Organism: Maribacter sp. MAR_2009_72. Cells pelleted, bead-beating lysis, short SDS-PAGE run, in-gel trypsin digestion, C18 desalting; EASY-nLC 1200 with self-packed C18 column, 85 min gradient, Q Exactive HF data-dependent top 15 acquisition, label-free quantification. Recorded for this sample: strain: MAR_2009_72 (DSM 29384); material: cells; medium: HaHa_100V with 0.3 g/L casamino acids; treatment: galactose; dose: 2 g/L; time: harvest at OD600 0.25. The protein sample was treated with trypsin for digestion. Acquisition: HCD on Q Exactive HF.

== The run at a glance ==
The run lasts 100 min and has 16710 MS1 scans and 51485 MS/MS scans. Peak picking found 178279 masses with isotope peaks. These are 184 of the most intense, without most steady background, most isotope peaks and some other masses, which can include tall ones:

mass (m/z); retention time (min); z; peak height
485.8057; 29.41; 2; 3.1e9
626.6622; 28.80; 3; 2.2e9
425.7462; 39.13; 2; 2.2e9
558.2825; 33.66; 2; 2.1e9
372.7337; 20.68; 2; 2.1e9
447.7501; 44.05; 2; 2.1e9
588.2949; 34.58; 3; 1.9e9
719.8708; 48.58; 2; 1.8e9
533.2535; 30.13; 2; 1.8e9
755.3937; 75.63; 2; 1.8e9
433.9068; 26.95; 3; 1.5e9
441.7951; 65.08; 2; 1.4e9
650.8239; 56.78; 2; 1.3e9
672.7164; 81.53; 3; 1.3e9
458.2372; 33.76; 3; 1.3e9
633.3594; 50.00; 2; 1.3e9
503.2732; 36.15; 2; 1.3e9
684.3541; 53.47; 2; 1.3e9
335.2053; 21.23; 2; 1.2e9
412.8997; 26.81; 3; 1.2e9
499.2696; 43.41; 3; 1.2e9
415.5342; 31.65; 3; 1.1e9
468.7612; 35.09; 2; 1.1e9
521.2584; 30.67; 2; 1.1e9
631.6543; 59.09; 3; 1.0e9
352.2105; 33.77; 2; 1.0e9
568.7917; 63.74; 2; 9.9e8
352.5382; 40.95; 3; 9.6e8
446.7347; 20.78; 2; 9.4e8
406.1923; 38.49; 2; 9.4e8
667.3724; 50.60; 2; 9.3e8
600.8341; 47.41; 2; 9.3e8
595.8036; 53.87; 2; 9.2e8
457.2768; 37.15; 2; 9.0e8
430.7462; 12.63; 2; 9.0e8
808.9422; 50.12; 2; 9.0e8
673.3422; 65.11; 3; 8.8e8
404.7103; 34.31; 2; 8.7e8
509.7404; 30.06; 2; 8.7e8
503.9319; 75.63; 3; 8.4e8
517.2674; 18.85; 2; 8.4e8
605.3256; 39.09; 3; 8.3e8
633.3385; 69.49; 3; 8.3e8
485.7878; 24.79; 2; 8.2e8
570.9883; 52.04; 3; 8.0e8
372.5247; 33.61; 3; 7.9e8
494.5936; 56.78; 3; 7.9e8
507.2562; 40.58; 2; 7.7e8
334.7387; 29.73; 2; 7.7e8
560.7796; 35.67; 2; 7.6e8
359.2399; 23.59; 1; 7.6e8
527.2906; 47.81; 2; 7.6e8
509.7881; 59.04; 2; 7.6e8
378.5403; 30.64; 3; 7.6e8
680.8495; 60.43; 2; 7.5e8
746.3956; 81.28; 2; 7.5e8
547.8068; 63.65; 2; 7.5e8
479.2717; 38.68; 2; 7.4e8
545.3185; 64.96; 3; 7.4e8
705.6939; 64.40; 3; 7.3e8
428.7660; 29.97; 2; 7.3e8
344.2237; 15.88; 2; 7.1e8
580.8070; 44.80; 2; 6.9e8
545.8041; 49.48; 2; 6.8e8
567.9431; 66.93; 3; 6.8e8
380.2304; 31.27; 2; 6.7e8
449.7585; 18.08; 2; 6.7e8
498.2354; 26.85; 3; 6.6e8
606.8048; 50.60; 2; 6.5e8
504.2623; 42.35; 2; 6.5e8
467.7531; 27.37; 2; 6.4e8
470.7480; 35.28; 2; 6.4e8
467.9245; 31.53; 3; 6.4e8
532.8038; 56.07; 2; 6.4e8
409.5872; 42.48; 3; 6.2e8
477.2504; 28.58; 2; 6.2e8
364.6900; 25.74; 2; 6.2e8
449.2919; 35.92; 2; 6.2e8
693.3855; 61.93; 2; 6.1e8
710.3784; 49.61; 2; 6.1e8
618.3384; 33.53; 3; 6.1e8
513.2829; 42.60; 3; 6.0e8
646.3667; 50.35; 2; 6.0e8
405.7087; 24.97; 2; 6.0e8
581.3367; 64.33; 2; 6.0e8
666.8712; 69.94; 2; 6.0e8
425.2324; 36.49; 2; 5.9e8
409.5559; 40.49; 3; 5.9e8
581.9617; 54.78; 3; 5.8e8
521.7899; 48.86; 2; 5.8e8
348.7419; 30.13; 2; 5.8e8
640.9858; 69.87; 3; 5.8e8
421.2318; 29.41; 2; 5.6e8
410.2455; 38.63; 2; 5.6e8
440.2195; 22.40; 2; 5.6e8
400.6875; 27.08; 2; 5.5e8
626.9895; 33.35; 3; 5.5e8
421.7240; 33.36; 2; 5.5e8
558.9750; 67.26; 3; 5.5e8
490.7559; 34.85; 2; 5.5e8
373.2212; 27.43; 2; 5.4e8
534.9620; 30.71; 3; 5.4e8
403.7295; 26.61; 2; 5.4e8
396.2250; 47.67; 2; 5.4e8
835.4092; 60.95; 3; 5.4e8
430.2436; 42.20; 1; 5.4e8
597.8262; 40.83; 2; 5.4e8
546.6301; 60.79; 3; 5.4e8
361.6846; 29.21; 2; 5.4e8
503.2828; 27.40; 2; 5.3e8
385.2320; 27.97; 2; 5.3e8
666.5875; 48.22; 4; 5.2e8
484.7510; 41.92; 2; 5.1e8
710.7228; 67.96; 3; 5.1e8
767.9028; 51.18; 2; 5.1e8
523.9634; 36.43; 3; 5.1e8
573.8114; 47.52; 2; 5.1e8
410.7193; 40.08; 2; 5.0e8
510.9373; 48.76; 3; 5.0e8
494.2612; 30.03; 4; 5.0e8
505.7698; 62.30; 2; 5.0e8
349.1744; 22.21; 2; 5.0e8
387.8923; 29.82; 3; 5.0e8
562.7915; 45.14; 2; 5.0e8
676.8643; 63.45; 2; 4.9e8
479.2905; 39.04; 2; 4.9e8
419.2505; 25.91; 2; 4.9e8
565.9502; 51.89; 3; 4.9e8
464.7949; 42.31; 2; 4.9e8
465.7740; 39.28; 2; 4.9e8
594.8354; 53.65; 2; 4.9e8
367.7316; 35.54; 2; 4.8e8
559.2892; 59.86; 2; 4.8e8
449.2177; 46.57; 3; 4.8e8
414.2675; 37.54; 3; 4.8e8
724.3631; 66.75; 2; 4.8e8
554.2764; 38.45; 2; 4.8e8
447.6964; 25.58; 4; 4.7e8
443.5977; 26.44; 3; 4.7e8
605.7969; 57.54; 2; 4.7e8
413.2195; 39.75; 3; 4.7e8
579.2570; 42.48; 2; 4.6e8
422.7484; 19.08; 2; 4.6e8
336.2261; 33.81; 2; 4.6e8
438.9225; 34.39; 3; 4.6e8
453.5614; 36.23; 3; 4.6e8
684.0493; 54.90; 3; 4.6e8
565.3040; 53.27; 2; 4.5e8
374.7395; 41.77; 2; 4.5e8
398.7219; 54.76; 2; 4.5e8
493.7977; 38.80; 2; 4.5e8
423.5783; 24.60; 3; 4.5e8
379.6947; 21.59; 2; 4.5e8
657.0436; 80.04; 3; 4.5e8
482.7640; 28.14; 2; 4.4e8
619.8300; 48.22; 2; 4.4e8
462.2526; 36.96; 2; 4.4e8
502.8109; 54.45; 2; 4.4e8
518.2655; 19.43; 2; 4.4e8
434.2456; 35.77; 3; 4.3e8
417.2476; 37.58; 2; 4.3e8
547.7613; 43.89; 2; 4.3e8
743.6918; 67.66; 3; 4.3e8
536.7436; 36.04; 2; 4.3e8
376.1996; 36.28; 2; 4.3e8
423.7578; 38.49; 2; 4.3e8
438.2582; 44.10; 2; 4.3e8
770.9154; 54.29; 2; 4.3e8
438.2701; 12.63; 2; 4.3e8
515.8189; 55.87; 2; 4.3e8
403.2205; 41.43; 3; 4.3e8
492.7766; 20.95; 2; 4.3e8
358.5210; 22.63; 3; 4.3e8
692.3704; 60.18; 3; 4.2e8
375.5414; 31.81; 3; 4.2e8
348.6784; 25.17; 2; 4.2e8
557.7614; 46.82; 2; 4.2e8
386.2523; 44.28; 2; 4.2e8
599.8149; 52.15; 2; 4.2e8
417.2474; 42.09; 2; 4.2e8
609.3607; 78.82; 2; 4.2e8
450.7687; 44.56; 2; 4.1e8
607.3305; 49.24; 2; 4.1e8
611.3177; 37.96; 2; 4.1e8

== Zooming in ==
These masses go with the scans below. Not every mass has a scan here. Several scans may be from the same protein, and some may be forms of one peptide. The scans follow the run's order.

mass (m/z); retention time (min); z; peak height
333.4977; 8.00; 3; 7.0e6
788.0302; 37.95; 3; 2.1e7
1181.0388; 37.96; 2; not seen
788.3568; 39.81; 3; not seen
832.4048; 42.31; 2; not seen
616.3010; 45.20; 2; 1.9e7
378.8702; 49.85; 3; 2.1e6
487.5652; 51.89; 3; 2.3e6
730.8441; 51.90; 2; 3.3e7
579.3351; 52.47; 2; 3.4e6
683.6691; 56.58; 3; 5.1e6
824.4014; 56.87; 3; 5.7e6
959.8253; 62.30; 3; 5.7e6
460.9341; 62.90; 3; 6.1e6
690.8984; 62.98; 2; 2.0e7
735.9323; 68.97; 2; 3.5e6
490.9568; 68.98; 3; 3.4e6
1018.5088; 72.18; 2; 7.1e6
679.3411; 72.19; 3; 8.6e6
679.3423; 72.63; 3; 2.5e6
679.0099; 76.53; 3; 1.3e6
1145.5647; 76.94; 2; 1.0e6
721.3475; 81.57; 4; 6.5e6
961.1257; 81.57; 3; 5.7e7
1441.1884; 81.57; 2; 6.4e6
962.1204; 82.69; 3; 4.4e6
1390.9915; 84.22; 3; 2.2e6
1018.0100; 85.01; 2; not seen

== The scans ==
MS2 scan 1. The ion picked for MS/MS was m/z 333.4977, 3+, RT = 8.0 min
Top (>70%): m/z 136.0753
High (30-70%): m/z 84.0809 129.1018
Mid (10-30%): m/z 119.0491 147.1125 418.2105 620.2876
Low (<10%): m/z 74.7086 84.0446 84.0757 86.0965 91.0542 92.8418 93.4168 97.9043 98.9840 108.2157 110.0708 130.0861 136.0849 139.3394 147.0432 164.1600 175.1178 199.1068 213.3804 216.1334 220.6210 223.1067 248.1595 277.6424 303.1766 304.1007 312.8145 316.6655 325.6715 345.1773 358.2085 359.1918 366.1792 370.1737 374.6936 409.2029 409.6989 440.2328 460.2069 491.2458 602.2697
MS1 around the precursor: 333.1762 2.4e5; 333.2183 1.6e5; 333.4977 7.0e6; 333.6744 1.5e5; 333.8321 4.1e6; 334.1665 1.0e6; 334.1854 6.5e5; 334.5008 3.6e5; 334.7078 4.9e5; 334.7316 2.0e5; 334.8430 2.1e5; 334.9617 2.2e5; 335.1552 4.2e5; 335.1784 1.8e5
Putative peptide: YSKEDQTK, secure
Peak identities: 84.0446 = Imm-E-H2O, 84.0809 = Imm-K-NH3, 129.1018 = y(1)-H2O, 130.0861 = y(1)-NH3, 136.0753 = Imm-Y, 147.1125 = y(1), 216.1334 = int(SK), 223.1067 = a(2), 248.1595 = y(2), 345.1773 = int(SKE), 358.2085 = y(3)-H2O, 359.1918 = y(3)-NH3, 366.1792 = y(6)-NH3++, 374.6936 = y(6)++, 409.2029 = y(7)-H2O++, 409.6989 = y(7)-NH3++, 418.2105 = y(7)++, 491.2458 = y(4), 620.2876 = y(5)

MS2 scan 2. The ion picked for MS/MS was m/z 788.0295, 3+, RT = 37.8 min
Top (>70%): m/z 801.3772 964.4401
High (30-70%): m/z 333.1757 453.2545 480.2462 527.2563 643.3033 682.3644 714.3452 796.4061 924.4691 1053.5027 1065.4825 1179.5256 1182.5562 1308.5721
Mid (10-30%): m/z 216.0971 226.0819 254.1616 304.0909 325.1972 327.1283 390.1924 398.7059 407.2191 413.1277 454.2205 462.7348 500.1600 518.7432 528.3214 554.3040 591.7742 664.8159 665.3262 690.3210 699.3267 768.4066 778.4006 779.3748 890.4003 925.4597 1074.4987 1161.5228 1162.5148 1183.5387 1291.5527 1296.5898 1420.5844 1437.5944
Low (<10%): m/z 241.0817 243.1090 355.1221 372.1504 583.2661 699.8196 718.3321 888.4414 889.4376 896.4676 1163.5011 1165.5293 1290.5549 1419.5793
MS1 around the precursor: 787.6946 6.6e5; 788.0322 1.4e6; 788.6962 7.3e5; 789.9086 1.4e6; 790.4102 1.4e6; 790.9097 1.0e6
Putative peptide: RPAQTQNQEENTYSAYFGEK as its M+1 isotope, secure
Peak identities: 216.0971 = int(NT), 243.1090 = int(QN), 254.1616 = b(2), 325.1972 = b(3), 333.1757 = y(3), 372.1504 = int(NQE), 390.1924 = b(7)-NH3++, 398.7059 = b(7)++, 453.2545 = b(4), 454.2205 = b(8)-NH3++, 462.7348 = b(8)++, 480.2462 = y(4), 518.7432 = b(9)-NH3++, 527.2563 = b(9)++, 554.3040 = b(5), 583.2661 = b(10)-NH3++, 591.7742 = b(10)++, 643.3033 = y(5), 665.3262 = b(6)-NH3, 682.3644 = b(6), 690.3210 = b(12)-H2O++, 699.3267 = b(12)++, 714.3452 = y(6), 768.4066 = a(7), 778.4006 = b(7)-H2O, 779.3748 = b(7)-NH3, 796.4061 = b(7), 801.3772 = y(7), 896.4676 = a(8), 924.4691 = b(8), 964.4401 = y(8), 1053.5027 = b(9), 1065.4825 = y(9), 1161.5228 = y(10)-H2O, 1162.5148 = y(10)-NH3, 1165.5293 = b(10)-NH3, 1179.5256 = y(10), 1182.5562 = b(10), 1290.5549 = y(11)-H2O, 1291.5527 = y(11)-NH3, 1296.5898 = b(11), 1308.5721 = y(11), 1420.5844 = y(12)-NH3, 1437.5944 = y(12)

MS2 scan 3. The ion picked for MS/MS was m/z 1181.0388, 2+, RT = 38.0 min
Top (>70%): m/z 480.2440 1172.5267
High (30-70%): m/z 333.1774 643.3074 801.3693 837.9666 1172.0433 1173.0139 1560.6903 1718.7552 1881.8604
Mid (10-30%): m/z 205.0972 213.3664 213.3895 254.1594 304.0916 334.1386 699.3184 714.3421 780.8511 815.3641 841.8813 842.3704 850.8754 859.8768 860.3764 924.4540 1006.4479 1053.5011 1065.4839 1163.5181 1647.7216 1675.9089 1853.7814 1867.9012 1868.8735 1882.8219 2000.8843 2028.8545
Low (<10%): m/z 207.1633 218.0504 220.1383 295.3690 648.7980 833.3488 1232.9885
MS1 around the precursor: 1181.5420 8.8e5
Putative peptide: RPAQTQNQEENTYSAYFGEK, secure
Peak identities: 205.0972 = int(FG), 254.1594 = b(2), 333.1774 = y(3), 334.1386 = int(FGE), 480.2440 = y(4), 643.3074 = y(5), 648.7980 = b(11)++, 699.3184 = b(12)++, 714.3421 = y(6), 780.8511 = b(13)++, 801.3693 = y(7), 815.3641 = b(14)-H2O++, 850.8754 = b(15)-H2O++, 859.8768 = b(15)++, 860.3764 = b(15)++ isotope, 924.4540 = b(8), 1006.4479 = b(17)-NH3++, 1053.5011 = b(9), 1065.4839 = y(9), 1172.0433 = p-H2O++, 1172.5267 = p-NH3++, 1560.6903 = b(13), 1647.7216 = b(14), 1718.7552 = b(15)

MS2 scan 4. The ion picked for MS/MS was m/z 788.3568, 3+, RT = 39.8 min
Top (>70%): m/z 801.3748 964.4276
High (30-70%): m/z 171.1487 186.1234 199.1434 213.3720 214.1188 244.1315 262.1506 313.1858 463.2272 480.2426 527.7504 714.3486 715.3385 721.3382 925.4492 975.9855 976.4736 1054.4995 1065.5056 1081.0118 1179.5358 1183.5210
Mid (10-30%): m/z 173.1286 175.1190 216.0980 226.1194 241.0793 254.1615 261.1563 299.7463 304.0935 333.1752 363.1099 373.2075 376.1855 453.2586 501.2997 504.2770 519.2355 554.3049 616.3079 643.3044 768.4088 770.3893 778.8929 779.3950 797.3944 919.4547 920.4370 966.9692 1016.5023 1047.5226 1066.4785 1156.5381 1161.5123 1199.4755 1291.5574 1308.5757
Putative peptide: RPAQTQN(deam)QEENTYSAYFGEK as its M+1 isotope, favoured or RPAQTQ(deam)NQEENTYSAYFGEK as its M+1 isotope, outside chance
Peak identities (top candidate): 216.0980 = int(NT), 254.1615 = b(2), 333.1752 = y(3), 453.2586 = b(4), 463.2272 = b(8)++, 480.2426 = y(4), 519.2355 = b(9)-NH3++, 527.7504 = b(9)++, 554.3049 = b(5), 643.3044 = y(5), 714.3486 = y(6), 779.3950 = b(7)-H2O, 797.3944 = b(7), 801.3748 = y(7), 925.4492 = b(8), 964.4276 = y(8), 1054.4995 = b(9), 1065.5056 = y(9), 1161.5123 = y(10)-H2O, 1179.5358 = y(10), 1183.5210 = b(10), 1291.5574 = y(11)-NH3, 1308.5757 = y(11)

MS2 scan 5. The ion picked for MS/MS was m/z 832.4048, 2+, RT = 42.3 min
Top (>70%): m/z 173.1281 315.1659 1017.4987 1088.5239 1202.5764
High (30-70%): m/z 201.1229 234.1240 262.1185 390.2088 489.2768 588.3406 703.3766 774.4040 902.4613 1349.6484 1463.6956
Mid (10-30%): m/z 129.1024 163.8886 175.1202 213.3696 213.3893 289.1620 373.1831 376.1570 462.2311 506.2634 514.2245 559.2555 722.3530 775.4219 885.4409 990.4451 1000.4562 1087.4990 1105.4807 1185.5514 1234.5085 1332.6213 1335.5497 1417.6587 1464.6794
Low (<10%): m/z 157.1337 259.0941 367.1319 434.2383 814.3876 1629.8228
Putative peptide: TVNFNADQADVVTNR, secure
Peak identities: 173.1281 = a(2), 175.1202 = y(1), 201.1229 = b(2), 234.1240 = int(NF-CO), 262.1185 = int(NF), 289.1620 = y(2), 315.1659 = b(3), 373.1831 = y(3)-NH3, 390.2088 = y(3), 434.2383 = a(4), 462.2311 = b(4), 489.2768 = y(4), 559.2555 = b(5)-NH3, 588.3406 = y(5), 703.3766 = y(6), 774.4040 = y(7), 885.4409 = y(8)-NH3, 902.4613 = y(8), 1000.4562 = y(9)-NH3, 1017.4987 = y(9), 1088.5239 = y(10), 1185.5514 = y(11)-NH3, 1202.5764 = y(11), 1332.6213 = y(12)-NH3, 1349.6484 = y(12), 1463.6956 = y(13)

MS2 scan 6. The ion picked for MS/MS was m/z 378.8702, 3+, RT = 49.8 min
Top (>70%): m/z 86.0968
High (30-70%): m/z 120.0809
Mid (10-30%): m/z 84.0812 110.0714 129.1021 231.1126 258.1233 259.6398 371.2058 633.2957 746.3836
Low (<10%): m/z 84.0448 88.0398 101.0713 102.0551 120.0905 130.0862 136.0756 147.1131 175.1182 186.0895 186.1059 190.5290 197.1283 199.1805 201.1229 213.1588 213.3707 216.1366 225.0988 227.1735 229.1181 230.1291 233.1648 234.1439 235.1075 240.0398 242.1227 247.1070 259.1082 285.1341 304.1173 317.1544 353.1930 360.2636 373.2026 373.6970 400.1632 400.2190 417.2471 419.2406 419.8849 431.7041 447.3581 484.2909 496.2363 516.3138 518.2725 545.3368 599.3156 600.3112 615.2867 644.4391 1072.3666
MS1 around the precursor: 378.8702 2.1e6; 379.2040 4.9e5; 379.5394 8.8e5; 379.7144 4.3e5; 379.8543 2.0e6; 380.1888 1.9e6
Putative peptide: QFILDFHSK, secure
Peak identities: 84.0448 = Imm-Q-NH3, 84.0812 = Imm-K-NH3, 86.0968 = Imm-L/I, 88.0398 = Imm-D, 101.0713 = a(1), 110.0714 = Imm-H, 120.0809 = Imm-F, 129.1021 = y(1)-H2O, 130.0862 = y(1)-NH3, 147.1131 = y(1), 186.1059 = y(3)++, 199.1805 = int(IL-CO), 201.1229 = int(LD-CO), 216.1366 = y(2)-H2O, 225.0988 = int(HS), 227.1735 = int(IL), 229.1181 = int(LD), 234.1439 = y(2), 258.1233 = b(2)-H2O, 259.1082 = b(2)-NH3, 259.6398 = y(4)++, 285.1341 = int(FH), 317.1544 = y(5)++, 353.1930 = y(3)-H2O, 371.2058 = y(3), 373.6970 = y(6)++, 400.1632 = int(DFH), 484.2909 = b(4)-H2O, 518.2725 = y(4), 599.3156 = b(5)-H2O, 600.3112 = b(5)-NH3, 615.2867 = y(5)-H2O, 633.2957 = y(5), 746.3836 = y(6)

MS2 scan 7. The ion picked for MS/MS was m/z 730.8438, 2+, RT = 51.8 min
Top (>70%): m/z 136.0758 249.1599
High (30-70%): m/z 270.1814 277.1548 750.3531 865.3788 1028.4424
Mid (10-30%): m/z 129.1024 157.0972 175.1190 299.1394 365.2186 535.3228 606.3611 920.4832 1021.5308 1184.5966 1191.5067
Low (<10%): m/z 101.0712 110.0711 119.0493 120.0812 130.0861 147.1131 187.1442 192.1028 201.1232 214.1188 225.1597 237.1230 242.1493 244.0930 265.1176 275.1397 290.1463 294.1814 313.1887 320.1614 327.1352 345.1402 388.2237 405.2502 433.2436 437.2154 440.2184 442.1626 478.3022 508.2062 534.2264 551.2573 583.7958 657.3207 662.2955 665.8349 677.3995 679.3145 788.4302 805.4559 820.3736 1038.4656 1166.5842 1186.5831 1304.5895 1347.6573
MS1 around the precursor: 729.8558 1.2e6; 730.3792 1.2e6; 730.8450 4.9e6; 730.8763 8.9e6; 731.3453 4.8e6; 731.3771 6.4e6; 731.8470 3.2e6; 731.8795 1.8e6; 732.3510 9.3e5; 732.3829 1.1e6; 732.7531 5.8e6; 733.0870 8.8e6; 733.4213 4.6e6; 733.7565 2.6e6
Putative peptide: GVLYYDAQNFDR, secure
Peak identities: 101.0712 = Imm-Q, 120.0812 = Imm-F, 129.1024 = a(2), 136.0758 = Imm-Y, 157.0972 = b(2), 175.1190 = y(1), 270.1814 = b(3), 290.1463 = y(2), 299.1394 = int(YY-CO), 327.1352 = int(YY), 405.2502 = a(4), 433.2436 = b(4), 437.2154 = y(3), 442.1626 = int(YYD), 534.2264 = y(4)-NH3, 551.2573 = y(4), 662.2955 = y(5)-NH3, 679.3145 = y(5), 750.3531 = y(6), 865.3788 = y(7), 1028.4424 = y(8), 1191.5067 = y(9), 1304.5895 = y(10)
Probable co-eluting peptide: IYYTDQAAGIAFK/2 at m/z 730.88, with 147.1131 = y(1), 277.1548 = b(2), 294.1814 = y(2), 365.2186 = y(3), 440.2184 = b(3), 478.3022 = y(4), 535.3228 = y(5), 606.3611 = y(6), 677.3995 = y(7), 805.4559 = y(8), 920.4832 = y(9), 1021.5308 = y(10), 1184.5966 = y(11), 1347.6573 = y(12)

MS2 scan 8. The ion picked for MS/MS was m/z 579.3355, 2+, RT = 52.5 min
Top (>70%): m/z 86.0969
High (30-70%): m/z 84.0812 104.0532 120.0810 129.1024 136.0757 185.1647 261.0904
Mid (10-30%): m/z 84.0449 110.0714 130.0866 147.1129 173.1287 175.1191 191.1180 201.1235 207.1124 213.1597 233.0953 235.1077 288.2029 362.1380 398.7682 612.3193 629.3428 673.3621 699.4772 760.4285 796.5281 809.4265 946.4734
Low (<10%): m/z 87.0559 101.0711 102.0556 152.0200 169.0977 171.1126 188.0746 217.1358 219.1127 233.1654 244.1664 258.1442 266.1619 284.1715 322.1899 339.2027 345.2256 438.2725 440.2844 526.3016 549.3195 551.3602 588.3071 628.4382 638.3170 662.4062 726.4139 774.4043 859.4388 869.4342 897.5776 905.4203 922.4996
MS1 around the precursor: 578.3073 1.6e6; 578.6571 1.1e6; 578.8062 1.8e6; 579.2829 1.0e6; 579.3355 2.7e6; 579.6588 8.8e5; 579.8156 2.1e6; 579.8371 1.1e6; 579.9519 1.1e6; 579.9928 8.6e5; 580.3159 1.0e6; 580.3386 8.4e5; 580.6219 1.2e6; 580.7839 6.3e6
Putative peptide: METPAGLVLVK, secure
Peak identities: 84.0449 = Imm-E-H2O, 84.0812 = Imm-K-NH3, 86.0969 = Imm-L/I, 102.0556 = Imm-E, 104.0532 = Imm-M, 129.1024 = y(1)-H2O, 130.0866 = y(1)-NH3, 147.1129 = y(1), 233.0953 = a(2), 261.0904 = b(2), 339.2027 = int(PAGL), 362.1380 = b(3), 398.7682 = y(8)++, 438.2725 = int(PAGLV), 440.2844 = y(9)-H2O++, 628.4382 = y(6), 699.4772 = y(7), 796.5281 = y(8), 897.5776 = y(9)

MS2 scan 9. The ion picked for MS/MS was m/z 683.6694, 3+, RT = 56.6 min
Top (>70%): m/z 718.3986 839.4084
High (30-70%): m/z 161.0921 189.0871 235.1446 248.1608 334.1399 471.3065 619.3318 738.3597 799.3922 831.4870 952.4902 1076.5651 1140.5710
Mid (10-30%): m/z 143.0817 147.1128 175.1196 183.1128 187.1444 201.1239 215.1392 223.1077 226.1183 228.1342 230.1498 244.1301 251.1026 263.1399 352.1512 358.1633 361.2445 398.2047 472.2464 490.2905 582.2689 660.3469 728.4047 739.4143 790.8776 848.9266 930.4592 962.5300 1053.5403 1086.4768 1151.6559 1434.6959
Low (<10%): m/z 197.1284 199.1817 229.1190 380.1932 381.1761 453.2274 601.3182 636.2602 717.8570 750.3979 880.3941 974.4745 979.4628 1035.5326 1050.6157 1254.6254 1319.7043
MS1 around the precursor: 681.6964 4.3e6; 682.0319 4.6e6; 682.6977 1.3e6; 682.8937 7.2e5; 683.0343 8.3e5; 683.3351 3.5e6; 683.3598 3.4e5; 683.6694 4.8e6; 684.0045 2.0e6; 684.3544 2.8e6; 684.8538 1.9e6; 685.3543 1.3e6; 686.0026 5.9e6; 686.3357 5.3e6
Putative peptide: TSYVYDDKNMLVEEITK as its M+1 isotope, secure
Peak identities: 147.1128 = y(1), 161.0921 = a(2), 187.1444 = int(IT-CO), 189.0871 = b(2), 197.1284 = int(IT-H2O), 201.1239 = int(VE-CO), 215.1392 = int(IT), 223.1077 = int(SY-CO), 229.1190 = int(VE), 230.1498 = y(2)-H2O, 235.1446 = int(YV-CO), 244.1301 = int(DK), 248.1608 = y(2), 251.1026 = int(SY), 263.1399 = int(YV), 334.1399 = b(3)-H2O, 352.1512 = b(3), 358.1633 = int(VEE), 361.2445 = y(3), 490.2905 = y(4), 601.3182 = y(5)-H2O, 619.3318 = y(5), 660.3469 = y(11)++, 717.8570 = y(12)++, 718.3986 = y(6), 790.8776 = y(13)-NH3++, 799.3922 = y(13)++, 831.4870 = y(7), 848.9266 = y(14)++, 930.4592 = y(15)++, 962.5300 = y(8), 1076.5651 = y(9), 1086.4768 = b(9)

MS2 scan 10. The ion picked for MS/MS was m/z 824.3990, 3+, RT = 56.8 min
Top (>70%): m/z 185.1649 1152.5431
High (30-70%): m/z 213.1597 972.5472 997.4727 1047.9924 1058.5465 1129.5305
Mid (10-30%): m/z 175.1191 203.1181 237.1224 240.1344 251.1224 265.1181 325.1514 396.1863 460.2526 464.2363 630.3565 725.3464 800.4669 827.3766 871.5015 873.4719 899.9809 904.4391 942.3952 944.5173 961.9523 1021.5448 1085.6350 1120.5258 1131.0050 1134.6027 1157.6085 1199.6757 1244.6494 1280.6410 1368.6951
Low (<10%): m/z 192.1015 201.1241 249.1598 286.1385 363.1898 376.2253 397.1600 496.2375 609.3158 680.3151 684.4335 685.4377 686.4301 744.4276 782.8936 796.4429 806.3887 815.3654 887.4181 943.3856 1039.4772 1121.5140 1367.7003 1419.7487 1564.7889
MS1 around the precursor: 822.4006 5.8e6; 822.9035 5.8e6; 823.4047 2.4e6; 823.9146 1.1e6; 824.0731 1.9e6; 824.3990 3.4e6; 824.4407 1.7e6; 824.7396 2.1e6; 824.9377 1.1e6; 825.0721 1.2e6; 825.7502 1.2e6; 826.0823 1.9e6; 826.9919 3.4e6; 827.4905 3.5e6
Putative peptide: VLYTADNEGNIKPLDFTDTSEK as its M+1 isotope, probable
Peak identities: 185.1649 = a(2), 213.1597 = b(2), 237.1224 = int(YT-CO), 265.1181 = int(YT), 363.1898 = y(3), 376.2253 = b(3), 464.2363 = y(4), 680.3151 = y(6), 782.8936 = y(14)++, 827.3766 = y(7), 904.4391 = y(16)++, 942.3952 = y(8), 961.9523 = y(17)++, 997.4727 = y(18)++, 1039.4772 = y(19)-NH3++, 1047.9924 = y(19)++, 1120.5258 = y(20)-H2O++, 1129.5305 = y(20)++, 1152.5431 = y(10), 1280.6410 = y(11), 1564.7889 = y(14)

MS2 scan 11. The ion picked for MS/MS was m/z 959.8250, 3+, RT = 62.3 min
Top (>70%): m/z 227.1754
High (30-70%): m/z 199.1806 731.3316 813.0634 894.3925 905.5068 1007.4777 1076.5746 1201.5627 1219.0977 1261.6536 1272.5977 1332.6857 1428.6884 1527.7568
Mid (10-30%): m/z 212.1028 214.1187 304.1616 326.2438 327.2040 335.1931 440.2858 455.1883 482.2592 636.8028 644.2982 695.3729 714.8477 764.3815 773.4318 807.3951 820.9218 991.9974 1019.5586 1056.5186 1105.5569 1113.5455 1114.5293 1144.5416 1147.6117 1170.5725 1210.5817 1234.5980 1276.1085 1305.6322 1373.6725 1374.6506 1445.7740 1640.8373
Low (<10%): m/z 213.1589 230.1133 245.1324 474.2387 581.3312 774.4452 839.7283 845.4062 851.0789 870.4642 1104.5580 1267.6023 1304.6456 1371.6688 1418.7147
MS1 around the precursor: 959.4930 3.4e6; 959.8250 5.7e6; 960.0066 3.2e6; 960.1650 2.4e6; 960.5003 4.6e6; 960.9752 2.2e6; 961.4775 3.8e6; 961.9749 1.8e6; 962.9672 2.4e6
Putative peptide: ILVNPNNENEVIVGVAGHLYSPNEER as its M+1 isotope, secure
Peak identities: 199.1806 = a(2), 212.1028 = int(NP), 213.1589 = int(LV), 214.1187 = int(VN), 227.1754 = b(2), 304.1616 = y(2), 326.2438 = b(3), 327.2040 = int(LVN), 440.2858 = b(4), 455.1883 = int(PNNE), 636.8028 = y(11)++, 644.2982 = y(5), 714.8477 = y(13)++, 731.3316 = y(6), 764.3815 = y(14)++, 820.9218 = y(15)++, 851.0789 = y(23)+++, 870.4642 = y(16)++, 894.3925 = y(7), 991.9974 = y(18)++, 1007.4777 = y(8), 1056.5186 = y(19)++, 1113.5455 = y(20)++, 1144.5416 = y(9), 1170.5725 = y(21)++, 1201.5627 = y(10), 1210.5817 = y(22)-NH3++, 1219.0977 = y(22)++, 1267.6023 = y(23)-NH3++, 1272.5977 = y(11), 1276.1085 = y(23)++, 1332.6857 = b(12)-NH3, 1371.6688 = y(12), 1373.6725 = y(25)-NH3++, 1428.6884 = y(13), 1527.7568 = y(14), 1640.8373 = y(15)

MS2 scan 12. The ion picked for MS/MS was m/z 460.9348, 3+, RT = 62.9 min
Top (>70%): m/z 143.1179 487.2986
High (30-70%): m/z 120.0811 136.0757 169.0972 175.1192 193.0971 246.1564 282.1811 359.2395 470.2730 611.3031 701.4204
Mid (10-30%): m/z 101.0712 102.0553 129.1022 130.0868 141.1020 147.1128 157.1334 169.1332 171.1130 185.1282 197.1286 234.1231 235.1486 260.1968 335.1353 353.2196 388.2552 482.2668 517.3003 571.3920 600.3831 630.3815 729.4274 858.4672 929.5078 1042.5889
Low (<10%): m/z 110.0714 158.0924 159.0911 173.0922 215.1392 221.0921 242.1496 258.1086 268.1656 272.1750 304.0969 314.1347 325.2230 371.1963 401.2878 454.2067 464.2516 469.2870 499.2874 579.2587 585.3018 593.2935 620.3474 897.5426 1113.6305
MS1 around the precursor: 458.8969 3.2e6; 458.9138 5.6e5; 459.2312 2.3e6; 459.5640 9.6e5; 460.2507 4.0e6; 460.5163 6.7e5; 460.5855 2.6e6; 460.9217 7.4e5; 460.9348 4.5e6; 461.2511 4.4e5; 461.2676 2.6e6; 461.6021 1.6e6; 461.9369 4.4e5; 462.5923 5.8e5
Putative peptide: GIPALAEELQIAR, secure
Peak identities: 101.0712 = Imm-Q, 102.0553 = Imm-E, 143.1179 = a(2), 158.0924 = y(1)-NH3, 171.1130 = b(2), 175.1192 = y(1), 246.1564 = y(2), 268.1656 = b(3), 282.1811 = int(IPA), 353.2196 = int(PALA), 359.2395 = y(3), 469.2870 = y(4)-H2O, 470.2730 = y(4)-NH3, 487.2986 = y(4), 600.3831 = y(5), 611.3031 = int(PALAEE), 729.4274 = y(6), 858.4672 = y(7), 929.5078 = y(8), 1042.5889 = y(9), 1113.6305 = y(10)
Probable co-eluting peptide: GYNFPVALEGALK/3 at m/z 460.25, with 147.1128 = y(1), 221.0921 = b(2), 260.1968 = y(2), 335.1353 = b(3), 388.2552 = y(4), 517.3003 = y(5), 579.2587 = b(5), 630.3815 = y(6), 701.4204 = y(7), 897.5426 = y(9)

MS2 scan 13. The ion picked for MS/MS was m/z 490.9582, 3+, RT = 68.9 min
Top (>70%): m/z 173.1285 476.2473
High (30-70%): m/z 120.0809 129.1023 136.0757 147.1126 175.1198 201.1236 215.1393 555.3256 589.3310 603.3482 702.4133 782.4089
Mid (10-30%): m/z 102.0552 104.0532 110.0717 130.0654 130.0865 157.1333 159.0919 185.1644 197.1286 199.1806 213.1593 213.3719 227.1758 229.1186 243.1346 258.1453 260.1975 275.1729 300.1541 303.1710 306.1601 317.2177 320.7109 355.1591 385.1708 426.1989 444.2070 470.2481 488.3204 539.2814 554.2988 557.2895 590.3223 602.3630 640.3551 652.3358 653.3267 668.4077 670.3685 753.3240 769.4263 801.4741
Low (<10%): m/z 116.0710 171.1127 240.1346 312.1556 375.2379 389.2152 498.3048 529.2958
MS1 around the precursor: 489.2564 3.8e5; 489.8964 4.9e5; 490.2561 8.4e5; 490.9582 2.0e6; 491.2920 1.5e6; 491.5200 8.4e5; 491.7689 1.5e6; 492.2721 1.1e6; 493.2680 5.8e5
Putative peptide: LDAISGLVLISNQK, secure
Peak identities: 129.1023 = y(1)-H2O, 130.0865 = y(1)-NH3, 147.1126 = y(1), 201.1236 = a(2), 229.1186 = b(2), 258.1453 = y(2)-NH3, 275.1729 = y(2), 300.1541 = b(3), 389.2152 = y(3), 476.2473 = y(4), 529.2958 = a(6), 539.2814 = b(6)-H2O, 557.2895 = b(6), 589.3310 = y(5), 670.3685 = b(7), 702.4133 = y(6), 801.4741 = y(7)

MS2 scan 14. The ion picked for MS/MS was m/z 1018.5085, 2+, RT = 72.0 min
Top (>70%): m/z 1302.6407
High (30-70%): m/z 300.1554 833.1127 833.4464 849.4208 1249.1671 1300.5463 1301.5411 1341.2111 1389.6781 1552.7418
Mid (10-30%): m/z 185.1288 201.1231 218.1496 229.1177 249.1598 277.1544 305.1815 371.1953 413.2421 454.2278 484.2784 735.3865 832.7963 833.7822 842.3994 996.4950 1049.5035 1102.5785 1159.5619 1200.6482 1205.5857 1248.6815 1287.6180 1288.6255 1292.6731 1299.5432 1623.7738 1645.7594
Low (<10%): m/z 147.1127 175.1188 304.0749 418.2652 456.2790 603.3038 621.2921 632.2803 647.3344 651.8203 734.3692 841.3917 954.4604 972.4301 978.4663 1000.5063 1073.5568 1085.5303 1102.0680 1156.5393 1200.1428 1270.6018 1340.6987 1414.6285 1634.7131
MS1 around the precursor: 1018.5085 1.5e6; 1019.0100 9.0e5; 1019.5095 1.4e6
Putative peptide: YLLN(deam)GSVQYNFTSEISAK as its M+1 isotope, probable
Peak identities: 147.1127 = y(1), 201.1231 = y(2)-NH3, 218.1496 = y(2), 249.1598 = a(2), 277.1544 = b(2), 305.1815 = y(3), 418.2652 = y(4), 735.3865 = y(7), 996.4950 = y(9), 1159.5619 = y(10), 1270.6018 = y(11)-NH3, 1287.6180 = y(11), 1288.6255 = y(11) isotope, 1645.7594 = y(15)

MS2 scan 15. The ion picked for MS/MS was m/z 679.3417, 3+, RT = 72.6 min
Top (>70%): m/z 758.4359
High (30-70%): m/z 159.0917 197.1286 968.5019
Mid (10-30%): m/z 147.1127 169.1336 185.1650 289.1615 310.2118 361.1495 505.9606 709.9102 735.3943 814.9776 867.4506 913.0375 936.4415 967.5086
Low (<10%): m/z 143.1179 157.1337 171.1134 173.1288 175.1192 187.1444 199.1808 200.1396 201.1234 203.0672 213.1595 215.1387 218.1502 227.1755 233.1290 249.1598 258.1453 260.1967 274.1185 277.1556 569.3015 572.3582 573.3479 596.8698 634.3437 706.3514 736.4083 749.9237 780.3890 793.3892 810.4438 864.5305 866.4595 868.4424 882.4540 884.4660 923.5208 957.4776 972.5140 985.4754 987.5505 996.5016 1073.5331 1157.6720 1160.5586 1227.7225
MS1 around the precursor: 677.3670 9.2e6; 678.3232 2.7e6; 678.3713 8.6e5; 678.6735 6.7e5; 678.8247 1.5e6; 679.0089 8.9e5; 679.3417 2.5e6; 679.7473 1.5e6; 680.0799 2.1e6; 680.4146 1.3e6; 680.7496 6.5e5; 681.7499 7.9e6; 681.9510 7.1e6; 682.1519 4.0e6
Putative peptide: YLLN(deam)GSVQYNFTSEISAK as its M+1 isotope, favoured or YLLNGSVQ(deam)YNFTSEISAK as its M+1 isotope, outside chance
Peak identities (top candidate): 147.1127 = y(1), 200.1396 = y(2)-H2O, 201.1234 = y(2)-NH3, 218.1502 = y(2), 249.1598 = a(2), 277.1556 = b(2), 634.3437 = y(6), 735.3943 = y(7), 882.4540 = y(8), 996.5016 = y(9)

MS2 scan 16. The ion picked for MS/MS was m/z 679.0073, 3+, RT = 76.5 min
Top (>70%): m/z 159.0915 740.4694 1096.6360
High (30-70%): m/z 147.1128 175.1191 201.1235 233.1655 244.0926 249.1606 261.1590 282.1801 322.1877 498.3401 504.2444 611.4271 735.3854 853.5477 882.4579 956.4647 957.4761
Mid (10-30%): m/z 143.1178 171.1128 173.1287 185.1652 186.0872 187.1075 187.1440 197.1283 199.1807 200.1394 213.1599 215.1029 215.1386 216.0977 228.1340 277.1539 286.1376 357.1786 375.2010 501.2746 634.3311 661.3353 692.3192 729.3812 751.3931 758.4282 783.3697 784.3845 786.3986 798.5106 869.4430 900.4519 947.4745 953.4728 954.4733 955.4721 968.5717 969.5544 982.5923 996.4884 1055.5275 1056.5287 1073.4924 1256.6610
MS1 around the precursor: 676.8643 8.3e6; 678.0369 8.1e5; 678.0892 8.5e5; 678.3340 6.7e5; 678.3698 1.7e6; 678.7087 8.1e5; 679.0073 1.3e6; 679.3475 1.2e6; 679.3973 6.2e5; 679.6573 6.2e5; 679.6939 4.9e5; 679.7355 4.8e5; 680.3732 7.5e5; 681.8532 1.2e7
Putative peptide: YLLN(deam)GSVQYNFTSEISAK, uncertain or YLLNGSVQ(deam)YNFTSEISAK, outside chance or YLLNGSVQYNFTSEISAK as its M+1 isotope, outside chance
Either deamidation, or the instrument picked a heavier isotope.
Peak identities (top candidate): 147.1128 = y(1), 200.1394 = y(2)-H2O, 201.1235 = y(2)-NH3, 249.1606 = a(2), 277.1539 = b(2), 634.3311 = y(6), 735.3854 = y(7), 882.4579 = y(8), 996.4884 = y(9)

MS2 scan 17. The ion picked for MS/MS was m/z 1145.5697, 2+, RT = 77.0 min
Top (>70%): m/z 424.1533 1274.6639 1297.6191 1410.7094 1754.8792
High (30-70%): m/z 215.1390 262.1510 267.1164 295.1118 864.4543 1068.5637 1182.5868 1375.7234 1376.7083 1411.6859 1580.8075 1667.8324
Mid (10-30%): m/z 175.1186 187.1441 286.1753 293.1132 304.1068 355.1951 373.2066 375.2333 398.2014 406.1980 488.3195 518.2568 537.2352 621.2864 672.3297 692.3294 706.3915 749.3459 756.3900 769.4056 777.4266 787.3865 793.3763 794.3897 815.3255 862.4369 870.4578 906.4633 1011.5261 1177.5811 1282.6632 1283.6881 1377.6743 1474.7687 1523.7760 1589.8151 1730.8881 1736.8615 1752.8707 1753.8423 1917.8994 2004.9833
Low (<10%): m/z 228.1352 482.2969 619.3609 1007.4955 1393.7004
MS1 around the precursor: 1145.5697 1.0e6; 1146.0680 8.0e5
Putative peptide: TIADHRHYLGDRGPHAGNFR, favoured
From: Dehydrogenase (CJ263_02085, A0A223V2N0, Maribacter cobaltidurans), if the peptide is right
Peak identities: 175.1186 = y(1), 187.1441 = a(2), 215.1390 = b(2), 286.1753 = b(3), 1011.5261 = y(9), 1589.8151 = b(14), 1752.8707 = y(15), 2004.9833 = y(17)

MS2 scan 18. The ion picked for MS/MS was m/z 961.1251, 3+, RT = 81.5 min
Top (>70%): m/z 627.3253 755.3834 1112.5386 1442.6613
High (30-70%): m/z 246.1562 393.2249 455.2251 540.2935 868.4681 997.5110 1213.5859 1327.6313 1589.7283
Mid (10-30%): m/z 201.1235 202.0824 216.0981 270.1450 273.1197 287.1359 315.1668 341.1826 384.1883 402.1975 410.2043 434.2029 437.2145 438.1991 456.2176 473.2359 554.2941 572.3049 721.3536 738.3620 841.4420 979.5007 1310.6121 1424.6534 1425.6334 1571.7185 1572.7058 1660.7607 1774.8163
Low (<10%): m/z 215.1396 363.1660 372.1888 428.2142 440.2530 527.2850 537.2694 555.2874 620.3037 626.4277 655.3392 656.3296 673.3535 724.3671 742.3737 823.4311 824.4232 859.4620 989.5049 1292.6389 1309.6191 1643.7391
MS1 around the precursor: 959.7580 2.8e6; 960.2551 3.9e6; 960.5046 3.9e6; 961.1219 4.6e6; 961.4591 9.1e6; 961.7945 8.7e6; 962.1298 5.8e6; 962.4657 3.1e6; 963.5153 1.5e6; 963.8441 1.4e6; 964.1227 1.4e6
Putative peptide: SLNSAVTSVFTNAFDNTDELQSFFAR, secure
Peak identities: 201.1235 = b(2), 202.0824 = int(NS), 216.0981 = int(TN), 246.1562 = y(2), 273.1197 = int(NSA), 287.1359 = int(TNA), 315.1668 = b(3), 363.1660 = int(FTN), 372.1888 = int(NSAV), 384.1883 = b(4)-H2O, 393.2249 = y(3), 402.1975 = b(4), 434.2029 = int(FTNA), 455.2251 = b(5)-H2O, 473.2359 = b(5), 540.2935 = y(4), 554.2941 = b(6)-H2O, 572.3049 = b(6), 627.3253 = y(5), 655.3392 = b(7)-H2O, 656.3296 = b(7)-NH3, 673.3535 = b(7), 738.3620 = y(6)-NH3, 742.3737 = b(8)-H2O, 755.3834 = y(6), 841.4420 = b(9)-H2O, 868.4681 = y(7), 979.5007 = y(8)-H2O, 997.5110 = y(8), 1112.5386 = y(9), 1213.5859 = y(10), 1292.6389 = b(13), 1309.6191 = y(11)-H2O, 1310.6121 = y(11)-NH3, 1327.6313 = y(11), 1424.6534 = y(12)-H2O, 1425.6334 = y(12)-NH3, 1442.6613 = y(12), 1571.7185 = y(13)-H2O, 1572.7058 = y(13)-NH3, 1589.7283 = y(13), 1643.7391 = y(14)-NH3, 1660.7607 = y(14), 1774.8163 = y(15)

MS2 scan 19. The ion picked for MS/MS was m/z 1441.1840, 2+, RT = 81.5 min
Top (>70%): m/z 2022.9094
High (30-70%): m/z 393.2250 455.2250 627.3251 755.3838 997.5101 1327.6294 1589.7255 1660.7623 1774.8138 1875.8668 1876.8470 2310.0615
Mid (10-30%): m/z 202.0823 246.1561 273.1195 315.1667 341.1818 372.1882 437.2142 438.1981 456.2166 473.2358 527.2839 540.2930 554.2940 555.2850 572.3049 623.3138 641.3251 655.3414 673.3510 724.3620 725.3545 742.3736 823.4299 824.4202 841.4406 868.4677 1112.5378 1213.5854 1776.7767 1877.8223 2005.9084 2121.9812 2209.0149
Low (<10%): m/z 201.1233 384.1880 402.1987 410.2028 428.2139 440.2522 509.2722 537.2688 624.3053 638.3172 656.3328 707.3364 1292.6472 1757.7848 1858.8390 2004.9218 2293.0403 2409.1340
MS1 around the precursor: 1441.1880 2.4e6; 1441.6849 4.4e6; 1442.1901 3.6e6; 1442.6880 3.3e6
The same neutral mass as scan 18, in a different charge state and at about the same time. Shared peaks include scan 18's y(7), y(8), y(9), y(10), y(11), y(13), y(14) and y(15).
Putative peptide: SLNSAVTSVFTNAFDNTDELQSFFAR, secure
Peak identities: 201.1233 = b(2), 202.0823 = int(NS), 246.1561 = y(2), 273.1195 = int(NSA), 315.1667 = b(3), 372.1882 = int(NSAV), 384.1880 = b(4)-H2O, 393.2250 = y(3), 402.1987 = b(4), 455.2250 = b(5)-H2O, 473.2358 = b(5), 540.2930 = y(4), 554.2940 = b(6)-H2O, 572.3049 = b(6), 627.3251 = y(5), 655.3414 = b(7)-H2O, 673.3510 = b(7), 742.3736 = b(8)-H2O, 755.3838 = y(6), 841.4406 = b(9)-H2O, 868.4677 = y(7), 997.5101 = y(8), 1112.5378 = y(9), 1213.5854 = y(10), 1292.6472 = b(13), 1327.6294 = y(11), 1589.7255 = y(13), 1660.7623 = y(14), 1757.7848 = y(15)-NH3, 1774.8138 = y(15), 1858.8390 = y(16)-NH3, 1875.8668 = y(16), 2004.9218 = y(17)-H2O, 2005.9084 = y(17)-NH3, 2022.9094 = y(17), 2121.9812 = y(18), 2209.0149 = y(19), 2293.0403 = y(20)-NH3, 2310.0615 = y(20), 2409.1340 = y(21)

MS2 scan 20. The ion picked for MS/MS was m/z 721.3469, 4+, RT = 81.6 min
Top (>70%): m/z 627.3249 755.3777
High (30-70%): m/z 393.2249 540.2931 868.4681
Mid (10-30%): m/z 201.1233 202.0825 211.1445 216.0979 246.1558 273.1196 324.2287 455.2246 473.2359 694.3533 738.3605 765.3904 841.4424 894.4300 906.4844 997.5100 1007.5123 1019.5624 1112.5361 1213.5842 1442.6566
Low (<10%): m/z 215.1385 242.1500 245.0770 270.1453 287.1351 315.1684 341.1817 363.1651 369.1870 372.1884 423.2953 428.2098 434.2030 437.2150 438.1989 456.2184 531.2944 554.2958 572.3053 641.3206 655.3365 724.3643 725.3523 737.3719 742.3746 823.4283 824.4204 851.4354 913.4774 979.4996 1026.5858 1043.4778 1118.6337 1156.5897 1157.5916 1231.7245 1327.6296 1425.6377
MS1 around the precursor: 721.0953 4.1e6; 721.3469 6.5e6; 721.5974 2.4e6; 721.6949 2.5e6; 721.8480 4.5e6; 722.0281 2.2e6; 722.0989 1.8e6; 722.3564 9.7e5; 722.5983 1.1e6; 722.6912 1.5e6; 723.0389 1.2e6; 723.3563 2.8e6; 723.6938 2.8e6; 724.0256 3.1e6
Putative peptide: SLNSAVTSVFTNAFDNTDELQSFFAR as its M+1 isotope, probable or SLNSAVTSVFTN(deam)AFDNTDELQSFFAR, outside chance
Either deamidation, or the instrument picked a heavier isotope.
Peak identities (top candidate): 201.1233 = b(2), 202.0825 = int(NS), 216.0979 = int(TN), 242.1500 = int(LQ), 245.0770 = int(DE), 246.1558 = y(2), 273.1196 = int(NSA), 287.1351 = int(TNA), 315.1684 = b(3), 363.1651 = int(FTN), 369.1870 = y(6)-H2O++, 372.1884 = int(NSAV), 393.2249 = y(3), 434.2030 = int(FTNA), 455.2246 = b(5)-H2O, 473.2359 = b(5), 540.2931 = y(4), 554.2958 = b(6)-H2O, 572.3053 = b(6), 627.3249 = y(5), 655.3365 = b(7)-H2O, 737.3719 = y(6)-H2O, 738.3605 = y(6)-NH3, 742.3746 = b(8)-H2O, 755.3777 = y(6), 841.4424 = b(9)-H2O, 851.4354 = y(7)-NH3, 868.4681 = y(7), 979.4996 = y(8)-H2O, 997.5100 = y(8), 1112.5361 = y(9), 1213.5842 = y(10), 1327.6296 = y(11), 1425.6377 = y(12)-NH3, 1442.6566 = y(12)

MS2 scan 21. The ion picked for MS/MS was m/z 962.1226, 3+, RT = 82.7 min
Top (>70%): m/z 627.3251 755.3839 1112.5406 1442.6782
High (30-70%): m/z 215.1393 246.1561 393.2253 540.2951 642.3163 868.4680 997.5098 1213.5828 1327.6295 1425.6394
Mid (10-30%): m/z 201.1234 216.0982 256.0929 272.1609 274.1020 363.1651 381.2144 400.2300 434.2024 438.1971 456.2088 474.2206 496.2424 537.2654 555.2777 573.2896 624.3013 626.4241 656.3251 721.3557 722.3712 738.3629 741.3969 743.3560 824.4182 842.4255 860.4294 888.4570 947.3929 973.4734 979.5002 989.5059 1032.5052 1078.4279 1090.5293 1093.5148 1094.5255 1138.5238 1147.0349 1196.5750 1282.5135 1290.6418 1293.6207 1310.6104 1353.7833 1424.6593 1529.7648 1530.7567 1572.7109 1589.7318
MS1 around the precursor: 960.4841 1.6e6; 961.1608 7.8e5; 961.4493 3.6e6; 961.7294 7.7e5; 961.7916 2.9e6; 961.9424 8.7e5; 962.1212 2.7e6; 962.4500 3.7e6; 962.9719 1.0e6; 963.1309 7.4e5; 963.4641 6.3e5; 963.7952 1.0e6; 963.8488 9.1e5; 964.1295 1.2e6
Putative peptide: SLN(deam)SAVTSVFTNAFDNTDELQSFFAR as its M+2 isotope, probable
Peak identities: 201.1234 = b(2), 216.0982 = int(TN), 246.1561 = y(2), 256.0929 = int(N(deam)SA-H2O), 272.1609 = int(AVT), 274.1020 = int(N(deam)SA), 363.1651 = int(FTN), 393.2253 = y(3), 434.2024 = int(FTNA), 456.2088 = b(5)-H2O, 474.2206 = b(5), 540.2951 = y(4), 555.2777 = b(6)-H2O, 573.2896 = b(6), 627.3251 = y(5), 656.3251 = b(7)-H2O, 738.3629 = y(6)-NH3, 743.3560 = b(8)-H2O, 755.3839 = y(6), 842.4255 = b(9)-H2O, 860.4294 = b(9), 868.4680 = y(7), 979.5002 = y(8)-H2O, 989.5059 = b(10)-H2O, 997.5098 = y(8), 1090.5293 = b(11)-H2O, 1094.5255 = y(9)-H2O, 1112.5406 = y(9), 1147.0349 = y(20)-NH3++, 1213.5828 = y(10), 1293.6207 = b(13), 1310.6104 = y(11)-NH3, 1327.6295 = y(11), 1424.6593 = y(12)-H2O, 1425.6394 = y(12)-NH3, 1572.7109 = y(13)-NH3, 1589.7318 = y(13)

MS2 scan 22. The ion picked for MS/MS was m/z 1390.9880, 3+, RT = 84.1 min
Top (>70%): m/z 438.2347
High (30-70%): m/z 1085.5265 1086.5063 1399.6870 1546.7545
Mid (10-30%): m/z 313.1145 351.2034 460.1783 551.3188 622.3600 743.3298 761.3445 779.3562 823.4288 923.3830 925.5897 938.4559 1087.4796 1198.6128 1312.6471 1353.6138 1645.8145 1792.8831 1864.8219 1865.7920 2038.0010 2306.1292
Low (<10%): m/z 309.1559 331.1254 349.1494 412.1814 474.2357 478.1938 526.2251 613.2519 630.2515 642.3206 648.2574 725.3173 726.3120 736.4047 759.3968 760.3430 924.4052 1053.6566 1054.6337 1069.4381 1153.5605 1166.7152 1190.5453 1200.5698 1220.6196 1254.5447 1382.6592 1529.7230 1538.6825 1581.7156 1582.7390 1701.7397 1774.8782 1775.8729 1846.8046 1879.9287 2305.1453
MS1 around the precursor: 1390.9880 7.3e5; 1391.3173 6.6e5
Putative peptide: unassigned

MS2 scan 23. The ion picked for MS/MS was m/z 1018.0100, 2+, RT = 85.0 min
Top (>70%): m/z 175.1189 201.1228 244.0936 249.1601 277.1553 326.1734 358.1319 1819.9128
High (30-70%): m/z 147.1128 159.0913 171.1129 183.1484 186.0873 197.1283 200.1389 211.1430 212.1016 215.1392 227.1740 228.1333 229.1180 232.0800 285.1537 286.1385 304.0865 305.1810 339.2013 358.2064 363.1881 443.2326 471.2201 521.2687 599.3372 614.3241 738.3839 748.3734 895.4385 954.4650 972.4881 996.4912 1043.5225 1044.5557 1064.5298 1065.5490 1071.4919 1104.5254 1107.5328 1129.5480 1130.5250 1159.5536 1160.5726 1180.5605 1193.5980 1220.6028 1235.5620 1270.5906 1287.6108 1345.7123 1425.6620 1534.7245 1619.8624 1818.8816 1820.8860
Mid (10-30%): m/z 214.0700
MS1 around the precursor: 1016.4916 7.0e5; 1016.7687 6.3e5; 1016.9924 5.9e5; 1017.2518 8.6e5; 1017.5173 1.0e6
Putative peptide: YLLN(deam)GSVQYNFTSEISAK, favoured or YLLNGSVQYNFTSEISAK as its M+1 isotope, outside chance
Either deamidation, or the instrument picked a heavier isotope.
Peak identities (top candidate): 147.1128 = y(1), 200.1389 = y(2)-H2O, 201.1228 = y(2)-NH3, 249.1601 = a(2), 277.1553 = b(2), 286.1385 = int(LN(deam)G), 305.1810 = y(3), 748.3734 = b(7), 996.4912 = y(9), 1159.5536 = y(10), 1270.5906 = y(11)-NH3, 1287.6108 = y(11)

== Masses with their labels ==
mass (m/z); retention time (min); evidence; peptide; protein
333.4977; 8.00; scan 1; YSKEDQTK; -
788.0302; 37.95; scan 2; RPAQTQNQEENTYSAYFGEK as its M+1 isotope; -
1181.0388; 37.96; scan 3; RPAQTQNQEENTYSAYFGEK; -
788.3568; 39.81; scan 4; RPAQTQN(deam)QEENTYSAYFGEK as its M+1 isotope (uncertain); -
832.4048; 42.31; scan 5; TVNFNADQADVVTNR; -
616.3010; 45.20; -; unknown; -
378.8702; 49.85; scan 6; QFILDFHSK; -
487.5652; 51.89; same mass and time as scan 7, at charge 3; GVLYYDAQNFDR; -
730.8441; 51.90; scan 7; GVLYYDAQNFDR; -
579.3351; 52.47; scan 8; METPAGLVLVK; -
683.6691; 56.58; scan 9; TSYVYDDKNMLVEEITK as its M+1 isotope; -
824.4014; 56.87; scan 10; VLYTADNEGNIKPLDFTDTSEK as its M+1 isotope; -
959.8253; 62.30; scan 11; ILVNPNNENEVIVGVAGHLYSPNEER as its M+1 isotope; -
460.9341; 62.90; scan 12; GIPALAEELQIAR; -
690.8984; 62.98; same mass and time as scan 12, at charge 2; GIPALAEELQIAR; -
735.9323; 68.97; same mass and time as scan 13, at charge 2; LDAISGLVLISNQK; -
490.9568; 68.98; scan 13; LDAISGLVLISNQK; -
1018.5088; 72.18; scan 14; YLLN(deam)GSVQYNFTSEISAK as its M+1 isotope; -
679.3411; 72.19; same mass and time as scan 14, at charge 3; YLLN(deam)GSVQYNFTSEISAK as its M+1 isotope; -
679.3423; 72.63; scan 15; YLLN(deam)GSVQYNFTSEISAK as its M+1 isotope (uncertain); -
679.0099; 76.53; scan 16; YLLN(deam)GSVQYNFTSEISAK (uncertain); -
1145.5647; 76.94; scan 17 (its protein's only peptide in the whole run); TIADHRHYLGDRGPHAGNFR (uncertain); Dehydrogenase (A0A223V2N0), if the peptide is right (rests on one peptide)
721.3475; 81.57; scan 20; SLNSAVTSVFTNAFDNTDELQSFFAR as its M+1 isotope; -
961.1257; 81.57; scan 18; SLNSAVTSVFTNAFDNTDELQSFFAR; -
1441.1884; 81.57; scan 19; SLNSAVTSVFTNAFDNTDELQSFFAR; -
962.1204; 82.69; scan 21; SLN(deam)SAVTSVFTNAFDNTDELQSFFAR as its M+2 isotope; -
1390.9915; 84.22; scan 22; unknown; -
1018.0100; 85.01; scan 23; YLLN(deam)GSVQYNFTSEISAK (uncertain); -